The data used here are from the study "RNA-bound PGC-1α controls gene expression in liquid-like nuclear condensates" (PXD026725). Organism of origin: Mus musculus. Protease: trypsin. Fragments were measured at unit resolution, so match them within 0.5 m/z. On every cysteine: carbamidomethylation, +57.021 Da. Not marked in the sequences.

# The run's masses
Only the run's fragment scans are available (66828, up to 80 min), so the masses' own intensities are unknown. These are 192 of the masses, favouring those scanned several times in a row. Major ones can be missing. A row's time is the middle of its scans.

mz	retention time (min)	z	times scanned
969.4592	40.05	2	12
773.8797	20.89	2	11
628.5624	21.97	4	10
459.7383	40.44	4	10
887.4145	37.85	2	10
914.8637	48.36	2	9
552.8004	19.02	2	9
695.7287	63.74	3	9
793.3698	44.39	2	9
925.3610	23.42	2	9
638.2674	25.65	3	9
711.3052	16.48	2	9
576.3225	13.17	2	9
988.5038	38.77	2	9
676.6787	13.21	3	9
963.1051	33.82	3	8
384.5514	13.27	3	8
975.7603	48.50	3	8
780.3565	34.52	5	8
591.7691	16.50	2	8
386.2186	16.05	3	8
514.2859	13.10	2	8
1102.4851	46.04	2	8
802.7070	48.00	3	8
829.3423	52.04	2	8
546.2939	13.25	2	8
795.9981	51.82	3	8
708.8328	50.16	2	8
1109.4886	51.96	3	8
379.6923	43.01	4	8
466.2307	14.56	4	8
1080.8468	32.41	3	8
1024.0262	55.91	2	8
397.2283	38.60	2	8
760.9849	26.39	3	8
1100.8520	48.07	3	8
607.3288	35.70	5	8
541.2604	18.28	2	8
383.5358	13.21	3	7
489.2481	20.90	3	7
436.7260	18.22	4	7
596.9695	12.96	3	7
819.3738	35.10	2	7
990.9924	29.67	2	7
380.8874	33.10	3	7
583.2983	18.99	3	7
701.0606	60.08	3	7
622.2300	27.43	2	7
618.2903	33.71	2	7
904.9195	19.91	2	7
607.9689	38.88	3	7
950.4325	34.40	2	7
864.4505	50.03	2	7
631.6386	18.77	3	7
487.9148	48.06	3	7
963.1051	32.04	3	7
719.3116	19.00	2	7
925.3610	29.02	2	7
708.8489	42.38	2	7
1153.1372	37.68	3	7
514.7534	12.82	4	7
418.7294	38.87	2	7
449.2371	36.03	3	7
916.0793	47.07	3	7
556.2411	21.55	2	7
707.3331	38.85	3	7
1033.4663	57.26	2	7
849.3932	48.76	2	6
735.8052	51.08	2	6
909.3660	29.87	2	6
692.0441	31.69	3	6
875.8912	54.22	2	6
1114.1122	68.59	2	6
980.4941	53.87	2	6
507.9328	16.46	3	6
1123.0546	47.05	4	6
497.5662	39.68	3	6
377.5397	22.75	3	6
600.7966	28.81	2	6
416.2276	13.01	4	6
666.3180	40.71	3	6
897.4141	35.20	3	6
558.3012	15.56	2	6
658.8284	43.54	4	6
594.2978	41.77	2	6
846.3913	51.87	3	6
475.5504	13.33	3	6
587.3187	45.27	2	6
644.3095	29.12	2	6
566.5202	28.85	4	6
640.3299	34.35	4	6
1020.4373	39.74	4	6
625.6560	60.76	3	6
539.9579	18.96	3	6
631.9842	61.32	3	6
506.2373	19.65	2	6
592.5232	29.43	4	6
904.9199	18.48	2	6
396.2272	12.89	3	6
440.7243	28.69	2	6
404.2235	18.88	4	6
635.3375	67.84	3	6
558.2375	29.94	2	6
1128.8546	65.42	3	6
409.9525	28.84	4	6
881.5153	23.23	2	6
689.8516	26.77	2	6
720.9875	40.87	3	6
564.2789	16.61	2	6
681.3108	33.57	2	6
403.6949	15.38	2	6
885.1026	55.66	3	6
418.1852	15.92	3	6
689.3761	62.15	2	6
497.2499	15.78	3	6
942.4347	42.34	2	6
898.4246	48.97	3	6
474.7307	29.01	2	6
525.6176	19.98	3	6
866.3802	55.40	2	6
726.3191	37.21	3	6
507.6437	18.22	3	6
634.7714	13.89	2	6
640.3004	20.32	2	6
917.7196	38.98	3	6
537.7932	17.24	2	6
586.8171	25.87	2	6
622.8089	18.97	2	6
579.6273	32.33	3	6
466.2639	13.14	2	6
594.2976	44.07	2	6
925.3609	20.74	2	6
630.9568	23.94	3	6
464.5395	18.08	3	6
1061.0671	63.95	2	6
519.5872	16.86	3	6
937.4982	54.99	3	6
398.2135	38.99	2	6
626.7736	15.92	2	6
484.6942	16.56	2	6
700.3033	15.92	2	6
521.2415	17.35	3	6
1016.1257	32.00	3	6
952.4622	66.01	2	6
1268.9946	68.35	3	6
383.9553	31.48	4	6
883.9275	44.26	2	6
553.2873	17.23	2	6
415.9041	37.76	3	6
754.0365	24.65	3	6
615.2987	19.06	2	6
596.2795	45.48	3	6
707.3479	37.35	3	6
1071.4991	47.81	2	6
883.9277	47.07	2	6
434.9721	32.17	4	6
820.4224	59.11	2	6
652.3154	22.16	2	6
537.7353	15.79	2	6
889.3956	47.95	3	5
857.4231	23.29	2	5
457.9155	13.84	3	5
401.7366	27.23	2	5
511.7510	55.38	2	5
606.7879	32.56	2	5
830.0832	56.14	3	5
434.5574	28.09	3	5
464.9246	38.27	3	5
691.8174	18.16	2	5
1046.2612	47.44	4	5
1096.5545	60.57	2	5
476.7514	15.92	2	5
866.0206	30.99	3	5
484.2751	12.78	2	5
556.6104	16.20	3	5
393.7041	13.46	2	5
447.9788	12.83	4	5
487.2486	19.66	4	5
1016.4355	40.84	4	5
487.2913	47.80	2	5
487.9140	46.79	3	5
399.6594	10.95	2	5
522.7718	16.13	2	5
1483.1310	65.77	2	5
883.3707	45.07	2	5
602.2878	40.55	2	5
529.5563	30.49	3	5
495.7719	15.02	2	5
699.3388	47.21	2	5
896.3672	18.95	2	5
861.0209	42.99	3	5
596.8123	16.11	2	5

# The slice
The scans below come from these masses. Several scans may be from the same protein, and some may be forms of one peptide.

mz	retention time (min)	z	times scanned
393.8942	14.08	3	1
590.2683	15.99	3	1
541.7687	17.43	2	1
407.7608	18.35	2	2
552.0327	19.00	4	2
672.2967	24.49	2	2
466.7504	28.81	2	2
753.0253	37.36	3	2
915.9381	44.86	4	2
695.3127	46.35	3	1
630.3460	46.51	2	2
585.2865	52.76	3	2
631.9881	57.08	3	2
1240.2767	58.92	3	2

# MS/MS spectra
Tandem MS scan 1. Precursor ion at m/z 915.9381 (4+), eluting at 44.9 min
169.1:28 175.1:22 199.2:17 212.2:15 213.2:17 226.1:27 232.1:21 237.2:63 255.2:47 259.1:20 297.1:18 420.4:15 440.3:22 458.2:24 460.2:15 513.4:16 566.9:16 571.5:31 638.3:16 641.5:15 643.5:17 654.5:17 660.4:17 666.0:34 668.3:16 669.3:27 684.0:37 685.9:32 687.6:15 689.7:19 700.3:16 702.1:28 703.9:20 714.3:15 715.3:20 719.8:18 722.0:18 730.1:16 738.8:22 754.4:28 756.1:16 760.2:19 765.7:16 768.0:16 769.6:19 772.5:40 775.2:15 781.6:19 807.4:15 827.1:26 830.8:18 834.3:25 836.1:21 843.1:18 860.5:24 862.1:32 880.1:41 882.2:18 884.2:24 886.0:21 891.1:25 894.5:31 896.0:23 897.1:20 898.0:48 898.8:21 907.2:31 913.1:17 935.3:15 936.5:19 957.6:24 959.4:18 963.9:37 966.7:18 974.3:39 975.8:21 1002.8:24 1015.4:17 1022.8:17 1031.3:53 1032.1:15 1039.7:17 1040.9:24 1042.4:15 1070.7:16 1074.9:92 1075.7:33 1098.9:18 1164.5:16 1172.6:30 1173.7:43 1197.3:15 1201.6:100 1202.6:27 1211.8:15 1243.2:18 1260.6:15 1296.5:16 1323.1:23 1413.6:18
Assigned peaks: -
Peptide matches: no peptide assigned

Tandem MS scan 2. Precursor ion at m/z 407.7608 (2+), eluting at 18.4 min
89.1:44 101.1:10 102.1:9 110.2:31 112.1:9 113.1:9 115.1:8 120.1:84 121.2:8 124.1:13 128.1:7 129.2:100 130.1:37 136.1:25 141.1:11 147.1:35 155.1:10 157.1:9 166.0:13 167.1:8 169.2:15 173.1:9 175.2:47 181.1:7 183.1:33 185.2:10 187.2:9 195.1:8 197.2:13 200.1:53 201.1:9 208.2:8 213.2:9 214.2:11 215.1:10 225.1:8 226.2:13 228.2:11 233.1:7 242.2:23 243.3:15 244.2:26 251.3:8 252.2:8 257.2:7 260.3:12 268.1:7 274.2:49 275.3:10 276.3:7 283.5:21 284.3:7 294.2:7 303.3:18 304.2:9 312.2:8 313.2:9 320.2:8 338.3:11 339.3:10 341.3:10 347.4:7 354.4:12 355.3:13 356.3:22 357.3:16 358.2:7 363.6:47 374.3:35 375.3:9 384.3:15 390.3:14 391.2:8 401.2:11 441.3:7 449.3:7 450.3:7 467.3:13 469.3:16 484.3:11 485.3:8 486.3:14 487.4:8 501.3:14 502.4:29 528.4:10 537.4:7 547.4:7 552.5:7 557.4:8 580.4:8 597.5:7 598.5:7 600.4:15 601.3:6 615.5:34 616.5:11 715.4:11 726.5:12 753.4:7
Assigned peaks: y1-H2O 129.2 | b2 200.1 | y3 374.3 | y1 147.1 | y5 615.5 | b2-NH3 183.1 | y2-H2O 242.2 | y3-H2O 356.3 | y2 260.3 | y5 isotope 616.5 | a1 101.1 | y3 isotope 375.3 | y5-H2O 597.5 | b5-H2O 537.4 | b4 441.3
Peptide matches:
  QAKLNLK 35%
  KALNLQK 30%
  AQKLNLK 10%
From: NHS-like protein 1 (Nhsl1, Q8CAF4), if the peptide is right

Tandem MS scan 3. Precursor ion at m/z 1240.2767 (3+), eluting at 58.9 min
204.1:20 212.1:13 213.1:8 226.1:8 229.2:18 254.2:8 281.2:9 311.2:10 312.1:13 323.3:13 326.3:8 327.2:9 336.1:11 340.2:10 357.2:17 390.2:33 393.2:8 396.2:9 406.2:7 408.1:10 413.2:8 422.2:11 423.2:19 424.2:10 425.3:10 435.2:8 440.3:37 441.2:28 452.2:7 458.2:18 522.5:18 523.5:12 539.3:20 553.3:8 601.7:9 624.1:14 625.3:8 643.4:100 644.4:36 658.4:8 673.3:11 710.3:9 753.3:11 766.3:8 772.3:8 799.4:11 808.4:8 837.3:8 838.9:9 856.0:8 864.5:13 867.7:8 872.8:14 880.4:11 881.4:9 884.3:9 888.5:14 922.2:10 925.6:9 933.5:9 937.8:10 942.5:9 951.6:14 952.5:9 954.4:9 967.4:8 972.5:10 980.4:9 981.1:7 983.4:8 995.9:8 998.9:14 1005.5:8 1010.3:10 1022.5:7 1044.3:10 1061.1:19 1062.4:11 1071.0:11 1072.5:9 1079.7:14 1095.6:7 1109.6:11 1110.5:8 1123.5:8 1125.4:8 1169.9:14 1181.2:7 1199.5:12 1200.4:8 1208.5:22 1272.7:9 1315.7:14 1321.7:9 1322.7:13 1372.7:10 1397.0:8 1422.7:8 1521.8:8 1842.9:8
Assigned peaks: y7 643.4 | b4-H2O 440.3 | y7 isotope 644.4 | y4 390.2 | b5-H2O 539.3 | y2 204.1 | b2 229.2 | b4 458.2 | b3 357.2 | y14 1315.7 | b2-NH3 212.1 | b10-H2O 1109.6 | b7 799.4 | b3-NH3 340.2 | y15 1372.7 | y29++ 1397.0 | y14++ 658.4 | b10-H2O isotope 1110.5
Peptide matches:
  NNQTVLEQSIEATNHVVPITASGPGSSDNDPGVSVGK 90%
From: Zinc fingers and homeoboxes protein 2 (Zhx2, Q8C0C0)

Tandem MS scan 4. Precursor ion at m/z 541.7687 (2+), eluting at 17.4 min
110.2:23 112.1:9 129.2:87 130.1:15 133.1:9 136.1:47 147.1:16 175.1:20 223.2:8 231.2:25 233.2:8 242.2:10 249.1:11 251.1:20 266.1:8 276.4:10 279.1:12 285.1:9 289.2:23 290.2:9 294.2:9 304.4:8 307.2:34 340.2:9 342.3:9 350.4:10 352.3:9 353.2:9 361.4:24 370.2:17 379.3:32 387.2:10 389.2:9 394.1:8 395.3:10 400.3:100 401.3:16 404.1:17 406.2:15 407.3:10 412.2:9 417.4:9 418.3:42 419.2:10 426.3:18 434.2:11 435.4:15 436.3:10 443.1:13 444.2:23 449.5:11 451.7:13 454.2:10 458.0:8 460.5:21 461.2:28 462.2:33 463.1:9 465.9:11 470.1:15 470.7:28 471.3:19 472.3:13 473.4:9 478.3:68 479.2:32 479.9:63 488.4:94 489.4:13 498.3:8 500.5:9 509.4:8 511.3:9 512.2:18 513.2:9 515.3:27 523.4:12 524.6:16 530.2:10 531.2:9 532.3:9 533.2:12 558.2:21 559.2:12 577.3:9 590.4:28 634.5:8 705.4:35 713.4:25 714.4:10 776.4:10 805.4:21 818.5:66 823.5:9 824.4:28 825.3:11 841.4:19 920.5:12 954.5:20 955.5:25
Assigned peaks: y1-H2O 129.2 | Y immonium 136.1 | y2 307.2 | y6 713.4 | y8 954.5 | y7 841.4 | b3 370.2 | y1 147.1 | b7 776.4 | b2 242.2 | y6 isotope 714.4 | b3-H2O 352.3 | a3 342.3
Peptide matches:
  KLQGGYECK 99%
From: Zinc fingers and homeoboxes protein 2 (Zhx2, Q8C0C0)

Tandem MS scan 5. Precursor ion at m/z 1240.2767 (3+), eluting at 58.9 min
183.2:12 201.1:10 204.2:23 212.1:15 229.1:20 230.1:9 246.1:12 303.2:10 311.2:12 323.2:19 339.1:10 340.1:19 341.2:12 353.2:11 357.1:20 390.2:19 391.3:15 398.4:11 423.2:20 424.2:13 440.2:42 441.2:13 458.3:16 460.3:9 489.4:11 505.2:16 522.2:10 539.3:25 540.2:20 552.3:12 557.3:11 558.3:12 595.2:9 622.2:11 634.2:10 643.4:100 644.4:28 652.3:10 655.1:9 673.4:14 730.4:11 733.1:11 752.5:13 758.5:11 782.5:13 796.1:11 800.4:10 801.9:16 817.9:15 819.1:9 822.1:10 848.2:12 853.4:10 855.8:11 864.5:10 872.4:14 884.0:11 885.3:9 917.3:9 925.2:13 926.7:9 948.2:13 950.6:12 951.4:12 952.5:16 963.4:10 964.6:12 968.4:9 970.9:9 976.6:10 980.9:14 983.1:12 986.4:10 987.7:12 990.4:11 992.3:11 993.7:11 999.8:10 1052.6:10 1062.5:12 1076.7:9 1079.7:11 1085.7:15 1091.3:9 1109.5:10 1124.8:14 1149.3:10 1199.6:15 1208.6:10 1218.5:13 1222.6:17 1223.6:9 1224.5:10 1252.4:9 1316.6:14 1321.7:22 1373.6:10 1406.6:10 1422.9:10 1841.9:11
Same precursor as scan 3 and at about the same time. Shared peaks include that scan's b2, b3, b4, y2, y4 and y7.
Assigned peaks: y7 643.4 | b4-H2O 440.2 | y7 isotope 644.4 | b5-H2O 539.3 | y2 204.2 | b3 357.1 | b2 229.1 | y4 390.2 | b4 458.3 | y9 872.4 | y13 1218.5 | y16++ 730.4 | y20 1841.9 | b5 557.3 | y8 758.5 | y5 489.4 | a2 201.1 | b6-H2O 652.3 | y3 303.2
Peptide matches:
  NNQTVLEQSIEATNHVVPITASGPGSSDNDPGVSVGK 90%
From: Zinc fingers and homeoboxes protein 2 (Zhx2, Q8C0C0)

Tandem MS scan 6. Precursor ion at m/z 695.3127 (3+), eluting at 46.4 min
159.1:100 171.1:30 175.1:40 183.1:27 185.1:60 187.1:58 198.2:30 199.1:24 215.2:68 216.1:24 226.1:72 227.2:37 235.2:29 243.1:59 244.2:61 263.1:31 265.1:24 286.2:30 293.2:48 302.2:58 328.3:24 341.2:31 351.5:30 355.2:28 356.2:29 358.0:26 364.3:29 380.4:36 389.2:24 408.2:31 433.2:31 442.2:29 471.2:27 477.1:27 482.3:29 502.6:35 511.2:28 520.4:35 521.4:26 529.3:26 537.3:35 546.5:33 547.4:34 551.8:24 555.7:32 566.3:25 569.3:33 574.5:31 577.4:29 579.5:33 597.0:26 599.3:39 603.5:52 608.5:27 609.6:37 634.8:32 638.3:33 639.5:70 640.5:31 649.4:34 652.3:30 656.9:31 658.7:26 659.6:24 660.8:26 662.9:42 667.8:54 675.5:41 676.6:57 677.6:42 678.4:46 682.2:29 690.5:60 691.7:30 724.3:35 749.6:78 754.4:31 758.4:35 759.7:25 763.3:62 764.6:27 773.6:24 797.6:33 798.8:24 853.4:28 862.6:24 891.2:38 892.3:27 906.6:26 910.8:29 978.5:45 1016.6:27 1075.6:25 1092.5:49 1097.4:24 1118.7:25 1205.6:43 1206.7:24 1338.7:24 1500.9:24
Assigned peaks: a2 159.1 | y12++ 749.6 | y6 763.3 | b3 302.2 | b2 187.1 | y11++ 667.8 | y10++ 603.5 | y9 1092.5 | y8 978.5 | y10 1205.6 | y1 175.1 | b12-H2O++ 652.3 | b15-H2O++ 853.4 | b15++ 862.6 | b14-H2O++ 773.6 | y10 isotope 1206.7 | a4 389.2
Peptide matches:
  DADDAVYELNSKELCGER 99%
From: Serine/arginine-rich splicing factor 6 (Srsf6, Q3TWW8)

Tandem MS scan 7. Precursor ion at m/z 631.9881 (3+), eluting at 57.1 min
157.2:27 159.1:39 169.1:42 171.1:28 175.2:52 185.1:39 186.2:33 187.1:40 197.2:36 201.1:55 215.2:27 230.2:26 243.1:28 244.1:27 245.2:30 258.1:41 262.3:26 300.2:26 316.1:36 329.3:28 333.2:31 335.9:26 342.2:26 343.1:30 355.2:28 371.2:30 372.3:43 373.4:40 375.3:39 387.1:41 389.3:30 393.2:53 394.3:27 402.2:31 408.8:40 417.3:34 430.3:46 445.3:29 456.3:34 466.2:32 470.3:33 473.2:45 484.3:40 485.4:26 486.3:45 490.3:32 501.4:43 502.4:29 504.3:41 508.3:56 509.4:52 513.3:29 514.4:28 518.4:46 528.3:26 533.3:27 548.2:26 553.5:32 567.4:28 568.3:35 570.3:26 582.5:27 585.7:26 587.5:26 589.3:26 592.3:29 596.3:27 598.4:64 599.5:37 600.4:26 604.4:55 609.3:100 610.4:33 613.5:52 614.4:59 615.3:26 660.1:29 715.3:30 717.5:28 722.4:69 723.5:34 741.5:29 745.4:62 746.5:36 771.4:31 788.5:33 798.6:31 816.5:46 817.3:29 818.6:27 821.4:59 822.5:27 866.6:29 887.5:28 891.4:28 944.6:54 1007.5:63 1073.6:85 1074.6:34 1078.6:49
Assigned peaks: y5 609.3 | b10 1073.6 | y6 722.4 | b5 598.4 | y9 1007.5 | b6 745.4 | y7 821.4 | y4 508.3 | b9 944.6 | y3 393.2 | y1 175.2 | y10 1078.6 | b7 816.5 | y9++ 504.3 | b7++ 408.8 | b6 isotope 746.5 | b10 isotope 1074.6 | y6 isotope 723.5 | y5 isotope 610.4 | b4 470.3 | y2-NH3 245.2 | b7 isotope 817.3 | y5-NH3 592.3 | b8 887.5 | a6 717.5 | b3++ 171.1 | y1-H2O 157.2 | y7 isotope 822.5 | y2 262.3
Peptide matches:
  RLAEQFAAGEVLTDMSR 99%
From: Serine/threonine-protein kinase VRK1 (Vrk1, Q80X41)

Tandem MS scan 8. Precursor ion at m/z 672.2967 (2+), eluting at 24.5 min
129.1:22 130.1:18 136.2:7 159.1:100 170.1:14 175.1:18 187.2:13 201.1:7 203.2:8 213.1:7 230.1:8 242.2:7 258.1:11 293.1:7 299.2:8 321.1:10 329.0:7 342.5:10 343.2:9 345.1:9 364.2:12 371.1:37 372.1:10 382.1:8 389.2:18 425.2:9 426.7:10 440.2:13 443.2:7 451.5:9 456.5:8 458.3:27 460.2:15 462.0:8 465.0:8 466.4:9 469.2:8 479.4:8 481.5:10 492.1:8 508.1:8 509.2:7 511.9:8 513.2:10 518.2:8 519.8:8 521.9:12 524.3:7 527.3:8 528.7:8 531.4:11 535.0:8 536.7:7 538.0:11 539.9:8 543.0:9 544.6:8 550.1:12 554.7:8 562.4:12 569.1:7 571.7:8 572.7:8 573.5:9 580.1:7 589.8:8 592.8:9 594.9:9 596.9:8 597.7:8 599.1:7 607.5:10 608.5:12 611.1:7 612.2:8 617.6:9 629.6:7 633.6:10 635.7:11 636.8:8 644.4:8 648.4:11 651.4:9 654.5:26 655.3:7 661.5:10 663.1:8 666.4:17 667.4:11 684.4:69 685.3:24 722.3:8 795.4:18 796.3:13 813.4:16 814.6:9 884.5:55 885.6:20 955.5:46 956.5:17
Assigned peaks: W immonium 159.1 | y6 684.4 | y8 884.5 | y9 955.5 | b3-H2O 371.1 | y4 458.3 | y6 isotope 685.3 | y1-H2O 129.1 | y8 isotope 885.6 | a2 175.1 | y7-H2O 795.4 | b3 389.2 | y9 isotope 956.5 | y7 813.4 | b4 460.2 | y4-H2O 440.2 | b5 531.4 | y3 321.1 | b5-H2O 513.2 | b3-H2O isotope 372.1 | b2 203.2
Peptide matches:
  DSWAAEPEHSSK 99%
From: Zinc fingers and homeoboxes protein 2 (Zhx2, Q8C0C0)

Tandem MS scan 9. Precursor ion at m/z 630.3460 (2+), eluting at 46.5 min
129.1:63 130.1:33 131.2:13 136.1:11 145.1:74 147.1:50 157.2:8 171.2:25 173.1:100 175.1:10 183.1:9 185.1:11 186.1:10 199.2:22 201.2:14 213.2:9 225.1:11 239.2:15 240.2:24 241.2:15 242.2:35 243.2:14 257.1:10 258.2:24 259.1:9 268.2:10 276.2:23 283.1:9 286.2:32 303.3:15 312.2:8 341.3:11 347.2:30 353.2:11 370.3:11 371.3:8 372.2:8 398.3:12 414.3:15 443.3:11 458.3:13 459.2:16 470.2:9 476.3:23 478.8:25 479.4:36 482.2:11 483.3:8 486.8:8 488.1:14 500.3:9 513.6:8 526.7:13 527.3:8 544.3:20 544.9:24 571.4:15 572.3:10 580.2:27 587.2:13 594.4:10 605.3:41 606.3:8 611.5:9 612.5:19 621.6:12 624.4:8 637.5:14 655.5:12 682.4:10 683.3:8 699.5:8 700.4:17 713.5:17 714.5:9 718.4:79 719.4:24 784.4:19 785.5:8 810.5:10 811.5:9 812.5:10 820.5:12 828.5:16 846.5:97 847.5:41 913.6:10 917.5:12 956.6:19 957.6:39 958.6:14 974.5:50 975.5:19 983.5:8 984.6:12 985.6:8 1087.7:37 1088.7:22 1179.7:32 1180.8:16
Assigned peaks: y1-H2O 129.1 | y1 147.1 | b2 242.2 | y3 347.2 | y4 476.3 | b7 784.4 | y4-NH3 459.2 | y4-H2O 458.3 | precursor-H2O++ 621.6 | b4-H2O 482.2 | b3-H2O 353.2 | b2-NH3 225.1 | b8 913.6 | b4 500.3 | b7 isotope 785.5
Peptide matches:
  KLEENGIEVTK 85%
From: Protein FAM118A (Fam118a, Q91YN1)

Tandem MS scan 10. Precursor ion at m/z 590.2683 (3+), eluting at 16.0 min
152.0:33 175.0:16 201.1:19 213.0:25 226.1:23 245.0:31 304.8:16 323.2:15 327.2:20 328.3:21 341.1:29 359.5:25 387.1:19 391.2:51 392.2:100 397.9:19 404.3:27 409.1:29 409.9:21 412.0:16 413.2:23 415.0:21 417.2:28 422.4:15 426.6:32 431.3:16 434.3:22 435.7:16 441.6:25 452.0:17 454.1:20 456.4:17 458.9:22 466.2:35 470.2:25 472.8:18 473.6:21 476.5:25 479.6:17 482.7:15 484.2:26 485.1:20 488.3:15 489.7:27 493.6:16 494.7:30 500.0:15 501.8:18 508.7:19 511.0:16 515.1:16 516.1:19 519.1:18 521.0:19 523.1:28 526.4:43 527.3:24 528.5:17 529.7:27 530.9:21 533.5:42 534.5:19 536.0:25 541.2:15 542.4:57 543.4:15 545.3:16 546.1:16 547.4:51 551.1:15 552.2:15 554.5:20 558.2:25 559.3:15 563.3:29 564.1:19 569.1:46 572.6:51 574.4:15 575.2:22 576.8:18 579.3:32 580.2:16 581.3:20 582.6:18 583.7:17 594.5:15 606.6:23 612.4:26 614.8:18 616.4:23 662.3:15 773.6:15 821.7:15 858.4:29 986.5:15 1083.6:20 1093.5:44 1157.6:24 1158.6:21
Assigned peaks: y5 533.5 | y8++ 466.2 | y10++ 579.3 | y4 404.3 | b6 612.4 | b4 470.2 | y10 1157.6 | b2 226.1 | y10 isotope 1158.6 | y5 isotope 534.5 | y11++ 614.8 | b10++ 545.3 | y1 175.0 | b5 541.2
Peptide matches:
  KPDEAAPENHM(+15.99)EGTAR 99%
From: Zinc fingers and homeoboxes protein 2 (Zhx2, Q8C0C0)

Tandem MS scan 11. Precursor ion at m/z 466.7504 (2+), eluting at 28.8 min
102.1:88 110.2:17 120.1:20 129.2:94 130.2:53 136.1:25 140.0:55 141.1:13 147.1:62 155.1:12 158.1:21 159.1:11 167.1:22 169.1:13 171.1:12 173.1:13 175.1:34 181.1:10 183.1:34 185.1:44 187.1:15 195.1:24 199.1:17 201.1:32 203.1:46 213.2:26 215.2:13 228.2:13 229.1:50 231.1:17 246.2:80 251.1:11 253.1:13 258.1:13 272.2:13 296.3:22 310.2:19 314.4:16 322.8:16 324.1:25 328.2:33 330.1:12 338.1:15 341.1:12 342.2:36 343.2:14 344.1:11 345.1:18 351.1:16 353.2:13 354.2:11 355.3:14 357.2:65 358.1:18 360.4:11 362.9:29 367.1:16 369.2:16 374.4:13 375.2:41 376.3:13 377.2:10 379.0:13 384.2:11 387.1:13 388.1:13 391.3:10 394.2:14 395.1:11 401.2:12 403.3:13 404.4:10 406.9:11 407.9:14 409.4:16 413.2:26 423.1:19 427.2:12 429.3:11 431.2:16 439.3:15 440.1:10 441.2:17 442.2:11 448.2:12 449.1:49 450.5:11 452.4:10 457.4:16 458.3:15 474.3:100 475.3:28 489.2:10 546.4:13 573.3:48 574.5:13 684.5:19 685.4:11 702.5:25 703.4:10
Assigned peaks: y4 474.3 | y1-H2O 129.2 | a1 102.1 | y2 246.2 | y1 147.1 | y5 573.3 | a2 203.1 | y3 375.2 | b3-H2O 342.2 | y4 isotope 475.3 | b4-H2O 441.2 | b2 231.1 | y2-H2O 228.2 | y3 isotope 376.3 | y5 isotope 574.5
Peptide matches:
  ETEVVEVK 99%
From: Zinc fingers and homeoboxes protein 2 (Zhx2, Q8C0C0)

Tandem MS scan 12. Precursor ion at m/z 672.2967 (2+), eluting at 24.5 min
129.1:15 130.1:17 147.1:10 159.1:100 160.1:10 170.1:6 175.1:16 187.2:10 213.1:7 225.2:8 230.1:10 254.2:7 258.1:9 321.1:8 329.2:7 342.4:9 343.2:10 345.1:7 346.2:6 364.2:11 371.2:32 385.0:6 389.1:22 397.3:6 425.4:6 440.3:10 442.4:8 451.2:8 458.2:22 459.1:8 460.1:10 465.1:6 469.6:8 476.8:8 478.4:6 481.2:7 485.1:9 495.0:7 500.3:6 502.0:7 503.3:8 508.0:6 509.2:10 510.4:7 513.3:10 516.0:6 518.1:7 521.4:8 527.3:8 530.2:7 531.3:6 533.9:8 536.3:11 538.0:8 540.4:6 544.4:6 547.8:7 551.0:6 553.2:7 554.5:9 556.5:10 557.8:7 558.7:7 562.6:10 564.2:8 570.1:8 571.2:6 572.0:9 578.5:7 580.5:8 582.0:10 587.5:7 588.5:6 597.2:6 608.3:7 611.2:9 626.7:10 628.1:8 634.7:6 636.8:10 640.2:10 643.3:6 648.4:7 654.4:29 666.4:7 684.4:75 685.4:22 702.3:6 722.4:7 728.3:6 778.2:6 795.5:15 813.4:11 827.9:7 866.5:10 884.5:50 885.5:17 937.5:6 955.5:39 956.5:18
The same precursor as scan 8 and at about the same time. Recurring here: scan 8's b3, b4, y3, y4, y6, y7, y8 and y9.
Assigned peaks: W immonium 159.1 | y6 684.4 | y8 884.5 | y9 955.5 | b3-H2O 371.2 | y6 isotope 685.4 | y4 458.2 | b3 389.1 | y9 isotope 956.5 | y8 isotope 885.5 | y1-NH3 130.1 | a2 175.1 | y1-H2O 129.1 | y7 813.4 | y4-H2O 440.3 | b4 460.1 | b5-H2O 513.3 | y1 147.1 | y3 321.1 | a5 503.3 | y4 isotope 459.1 | y6-H2O 666.4 | y9-H2O 937.5
Peptide matches:
  DSWAAEPEHSSK 99%
From: Zinc fingers and homeoboxes protein 2 (Zhx2, Q8C0C0)

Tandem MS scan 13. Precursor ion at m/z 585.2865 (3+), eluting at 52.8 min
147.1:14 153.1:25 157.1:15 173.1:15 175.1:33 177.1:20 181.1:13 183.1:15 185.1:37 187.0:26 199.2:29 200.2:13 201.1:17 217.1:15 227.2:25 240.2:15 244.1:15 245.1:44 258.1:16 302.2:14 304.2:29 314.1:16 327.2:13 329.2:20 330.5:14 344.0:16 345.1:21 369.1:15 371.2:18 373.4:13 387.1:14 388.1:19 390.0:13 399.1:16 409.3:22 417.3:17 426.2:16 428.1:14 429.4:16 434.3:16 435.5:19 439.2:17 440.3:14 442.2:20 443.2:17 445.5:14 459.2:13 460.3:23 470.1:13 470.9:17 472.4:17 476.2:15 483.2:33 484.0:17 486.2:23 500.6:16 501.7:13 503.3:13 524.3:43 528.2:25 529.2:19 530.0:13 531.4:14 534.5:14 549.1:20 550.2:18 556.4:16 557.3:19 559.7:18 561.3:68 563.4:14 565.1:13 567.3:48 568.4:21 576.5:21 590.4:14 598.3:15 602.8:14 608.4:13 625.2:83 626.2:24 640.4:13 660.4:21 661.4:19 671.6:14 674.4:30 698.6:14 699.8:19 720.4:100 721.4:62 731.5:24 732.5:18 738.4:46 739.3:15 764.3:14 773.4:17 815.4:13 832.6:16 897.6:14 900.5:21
Assigned peaks: y5 625.2 | y6 738.4 | y4 524.3 | b2 185.1 | y1 175.1 | b7 731.5 | y5 isotope 626.2 | y3 409.3 | b6 660.4 | b4 442.2 | b3 314.1 | y6 isotope 739.3 | a2 or y1-H2O 157.1
Peptide matches:
  LAEQFAAGEVLTDM(+15.99)SR 99%
From: Serine/threonine-protein kinase VRK1 (Vrk1, Q80X41)

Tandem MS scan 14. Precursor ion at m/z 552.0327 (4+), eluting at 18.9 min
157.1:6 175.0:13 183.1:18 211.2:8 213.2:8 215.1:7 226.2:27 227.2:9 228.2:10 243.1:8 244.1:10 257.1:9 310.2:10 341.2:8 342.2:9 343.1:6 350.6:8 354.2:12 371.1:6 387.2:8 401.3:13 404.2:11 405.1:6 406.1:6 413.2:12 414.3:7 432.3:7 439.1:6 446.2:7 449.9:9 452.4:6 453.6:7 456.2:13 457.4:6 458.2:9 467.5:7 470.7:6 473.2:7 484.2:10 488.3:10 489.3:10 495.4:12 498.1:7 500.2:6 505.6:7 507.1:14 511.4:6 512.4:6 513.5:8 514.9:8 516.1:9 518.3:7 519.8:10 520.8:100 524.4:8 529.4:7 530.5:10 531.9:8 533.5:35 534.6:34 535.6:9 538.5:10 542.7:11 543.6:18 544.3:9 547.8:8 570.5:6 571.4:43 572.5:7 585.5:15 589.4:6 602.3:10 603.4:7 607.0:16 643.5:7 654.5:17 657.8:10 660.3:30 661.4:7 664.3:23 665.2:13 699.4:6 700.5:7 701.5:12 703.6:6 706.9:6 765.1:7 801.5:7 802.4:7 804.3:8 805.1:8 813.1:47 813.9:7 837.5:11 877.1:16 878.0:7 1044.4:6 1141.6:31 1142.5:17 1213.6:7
Assigned peaks: y15++ 813.1 | y10++ 571.4 | y10 1141.6 | y18+++ 660.3 | y6 664.3 | y10 isotope 1142.5 | y11++ 607.0 | y16++ 877.1 | y7++ 401.3 | y1 175.0 | y6 isotope 665.2 | y4 404.2 | b2 228.2 | b14+++ 514.9 | b2-NH3 211.2 | y4-NH3 387.2 | y7 801.5 | y13++ 706.9 | y1-H2O 157.1 | y9 1044.4
Peptide matches:
  KVPKKPDEAAPENHMEGTAR 99%
From: Zinc fingers and homeoboxes protein 2 (Zhx2, Q8C0C0)

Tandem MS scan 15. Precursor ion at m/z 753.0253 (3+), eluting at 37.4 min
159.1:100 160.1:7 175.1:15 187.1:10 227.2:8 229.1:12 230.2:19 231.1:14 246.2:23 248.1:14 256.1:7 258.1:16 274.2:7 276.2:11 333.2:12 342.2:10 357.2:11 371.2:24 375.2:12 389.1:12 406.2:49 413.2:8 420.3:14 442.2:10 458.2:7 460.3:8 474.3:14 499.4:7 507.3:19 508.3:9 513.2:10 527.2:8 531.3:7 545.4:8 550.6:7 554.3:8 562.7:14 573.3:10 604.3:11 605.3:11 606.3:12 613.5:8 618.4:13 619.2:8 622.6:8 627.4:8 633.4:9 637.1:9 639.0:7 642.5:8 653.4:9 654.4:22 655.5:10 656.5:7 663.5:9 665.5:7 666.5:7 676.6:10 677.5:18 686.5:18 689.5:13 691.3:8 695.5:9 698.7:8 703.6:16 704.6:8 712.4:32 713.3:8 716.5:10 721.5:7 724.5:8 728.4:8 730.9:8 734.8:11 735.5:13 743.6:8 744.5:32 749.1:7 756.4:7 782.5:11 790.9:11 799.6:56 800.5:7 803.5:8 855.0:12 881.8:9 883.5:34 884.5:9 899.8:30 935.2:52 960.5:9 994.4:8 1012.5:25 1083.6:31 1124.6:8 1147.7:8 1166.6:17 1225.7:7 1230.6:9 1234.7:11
Against scan 8, this peptide measures about 913.48 Da heavier. The peaks in common include scan 8's b3, b4 and b5. Shifted by that mass: that scan's y3 to 1234.7 (y11 here).
Assigned peaks: W immonium 159.1 | y14++ 799.6 | y17++ 935.2 | b16-H2O++ 883.5 | y16++ 899.8 | b3-H2O 371.2 | y2 246.2 | b12-H2O++ 654.4 | y12++ 686.5 | a2 175.1 | y4 474.3 | y3 375.2 | b3 389.1 | y11 1234.7 | y3-H2O 357.2 | b4-H2O 442.2 | b5-H2O 513.2 | y5 573.3 | b12++ 663.5 | b4 460.3 | y7 803.5 | y10 1147.7 | b5 531.3
Peptide matches:
  DSWAAEPEHSSKETEVVEVK 99%
From: Zinc fingers and homeoboxes protein 2 (Zhx2, Q8C0C0)

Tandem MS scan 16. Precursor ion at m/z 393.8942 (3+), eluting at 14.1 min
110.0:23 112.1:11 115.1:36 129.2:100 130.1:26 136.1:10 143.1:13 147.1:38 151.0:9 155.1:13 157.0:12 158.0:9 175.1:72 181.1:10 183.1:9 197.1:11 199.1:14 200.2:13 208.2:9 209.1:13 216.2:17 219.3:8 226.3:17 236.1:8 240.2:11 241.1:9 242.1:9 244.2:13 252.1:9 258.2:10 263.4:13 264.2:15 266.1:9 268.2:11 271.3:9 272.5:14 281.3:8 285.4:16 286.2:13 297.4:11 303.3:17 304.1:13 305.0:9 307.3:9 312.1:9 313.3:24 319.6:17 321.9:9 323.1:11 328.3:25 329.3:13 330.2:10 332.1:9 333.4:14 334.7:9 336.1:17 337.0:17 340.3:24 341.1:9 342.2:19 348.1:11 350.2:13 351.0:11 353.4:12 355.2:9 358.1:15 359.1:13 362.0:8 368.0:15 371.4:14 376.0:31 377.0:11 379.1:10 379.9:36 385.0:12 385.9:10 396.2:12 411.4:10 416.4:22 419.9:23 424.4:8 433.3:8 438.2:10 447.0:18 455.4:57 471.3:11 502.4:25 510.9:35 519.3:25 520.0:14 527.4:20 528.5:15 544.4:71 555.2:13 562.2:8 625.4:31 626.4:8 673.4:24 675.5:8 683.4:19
Assigned peaks: y1 175.1 | y9++ 455.4 | a2 115.1 | y6 625.4 | y6++ 313.3 | y8++ 419.9 | b4 342.2 | y2 303.3 | b2 143.1 | b6 or y11++ 555.2 | y4 471.3 | b3 271.3 | b8++ 355.2 | y6 isotope 626.4 | y4++ 236.1
Peptide matches:
  AAQAGRPGPAKR 99%
From: Serine/threonine-protein kinase VRK1 (Vrk1, Q80X41)

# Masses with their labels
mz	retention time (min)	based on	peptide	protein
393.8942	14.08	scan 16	AAQAGRPGPAKR	Vrk1
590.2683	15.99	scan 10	KPDEAAPENHM(+15.99)EGTAR	Zhx2
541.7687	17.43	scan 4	KLQGGYECK	Zhx2
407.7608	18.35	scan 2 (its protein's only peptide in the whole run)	QAKLNLK (only a guess)	Nhsl1, if the peptide is right (rests on one peptide)
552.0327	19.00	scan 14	KVPKKPDEAAPENHMEGTAR	Zhx2
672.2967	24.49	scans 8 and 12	DSWAAEPEHSSK	Zhx2
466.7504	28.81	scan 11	ETEVVEVK	Zhx2
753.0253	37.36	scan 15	DSWAAEPEHSSKETEVVEVK	Zhx2
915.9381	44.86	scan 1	unknown	-
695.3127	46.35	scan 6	DADDAVYELNSKELCGER	Srsf6
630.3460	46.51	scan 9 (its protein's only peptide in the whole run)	KLEENGIEVTK	Fam118a (rests on one peptide)
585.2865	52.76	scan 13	LAEQFAAGEVLTDM(+15.99)SR	Vrk1
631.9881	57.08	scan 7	RLAEQFAAGEVLTDMSR	Vrk1
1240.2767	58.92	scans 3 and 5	NNQTVLEQSIEATNHVVPITASGPGSSDNDPGVSVGK	Zhx2

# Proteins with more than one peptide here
- Scans 3, 4, 5, 8, 10, 11, 12, 14 and 15: 7 peptides of Zinc fingers and homeoboxes protein 2 (Zhx2, Q8C0C0). These scans cover residues 45-64, 73-81, 147-183 and 198-217 of its 836 residues.
- Scans 7, 13 and 16: 3 peptides of Serine/threonine-protein kinase VRK1 (Vrk1, Q80X41). These scans cover residues 6-34 of its 440 residues.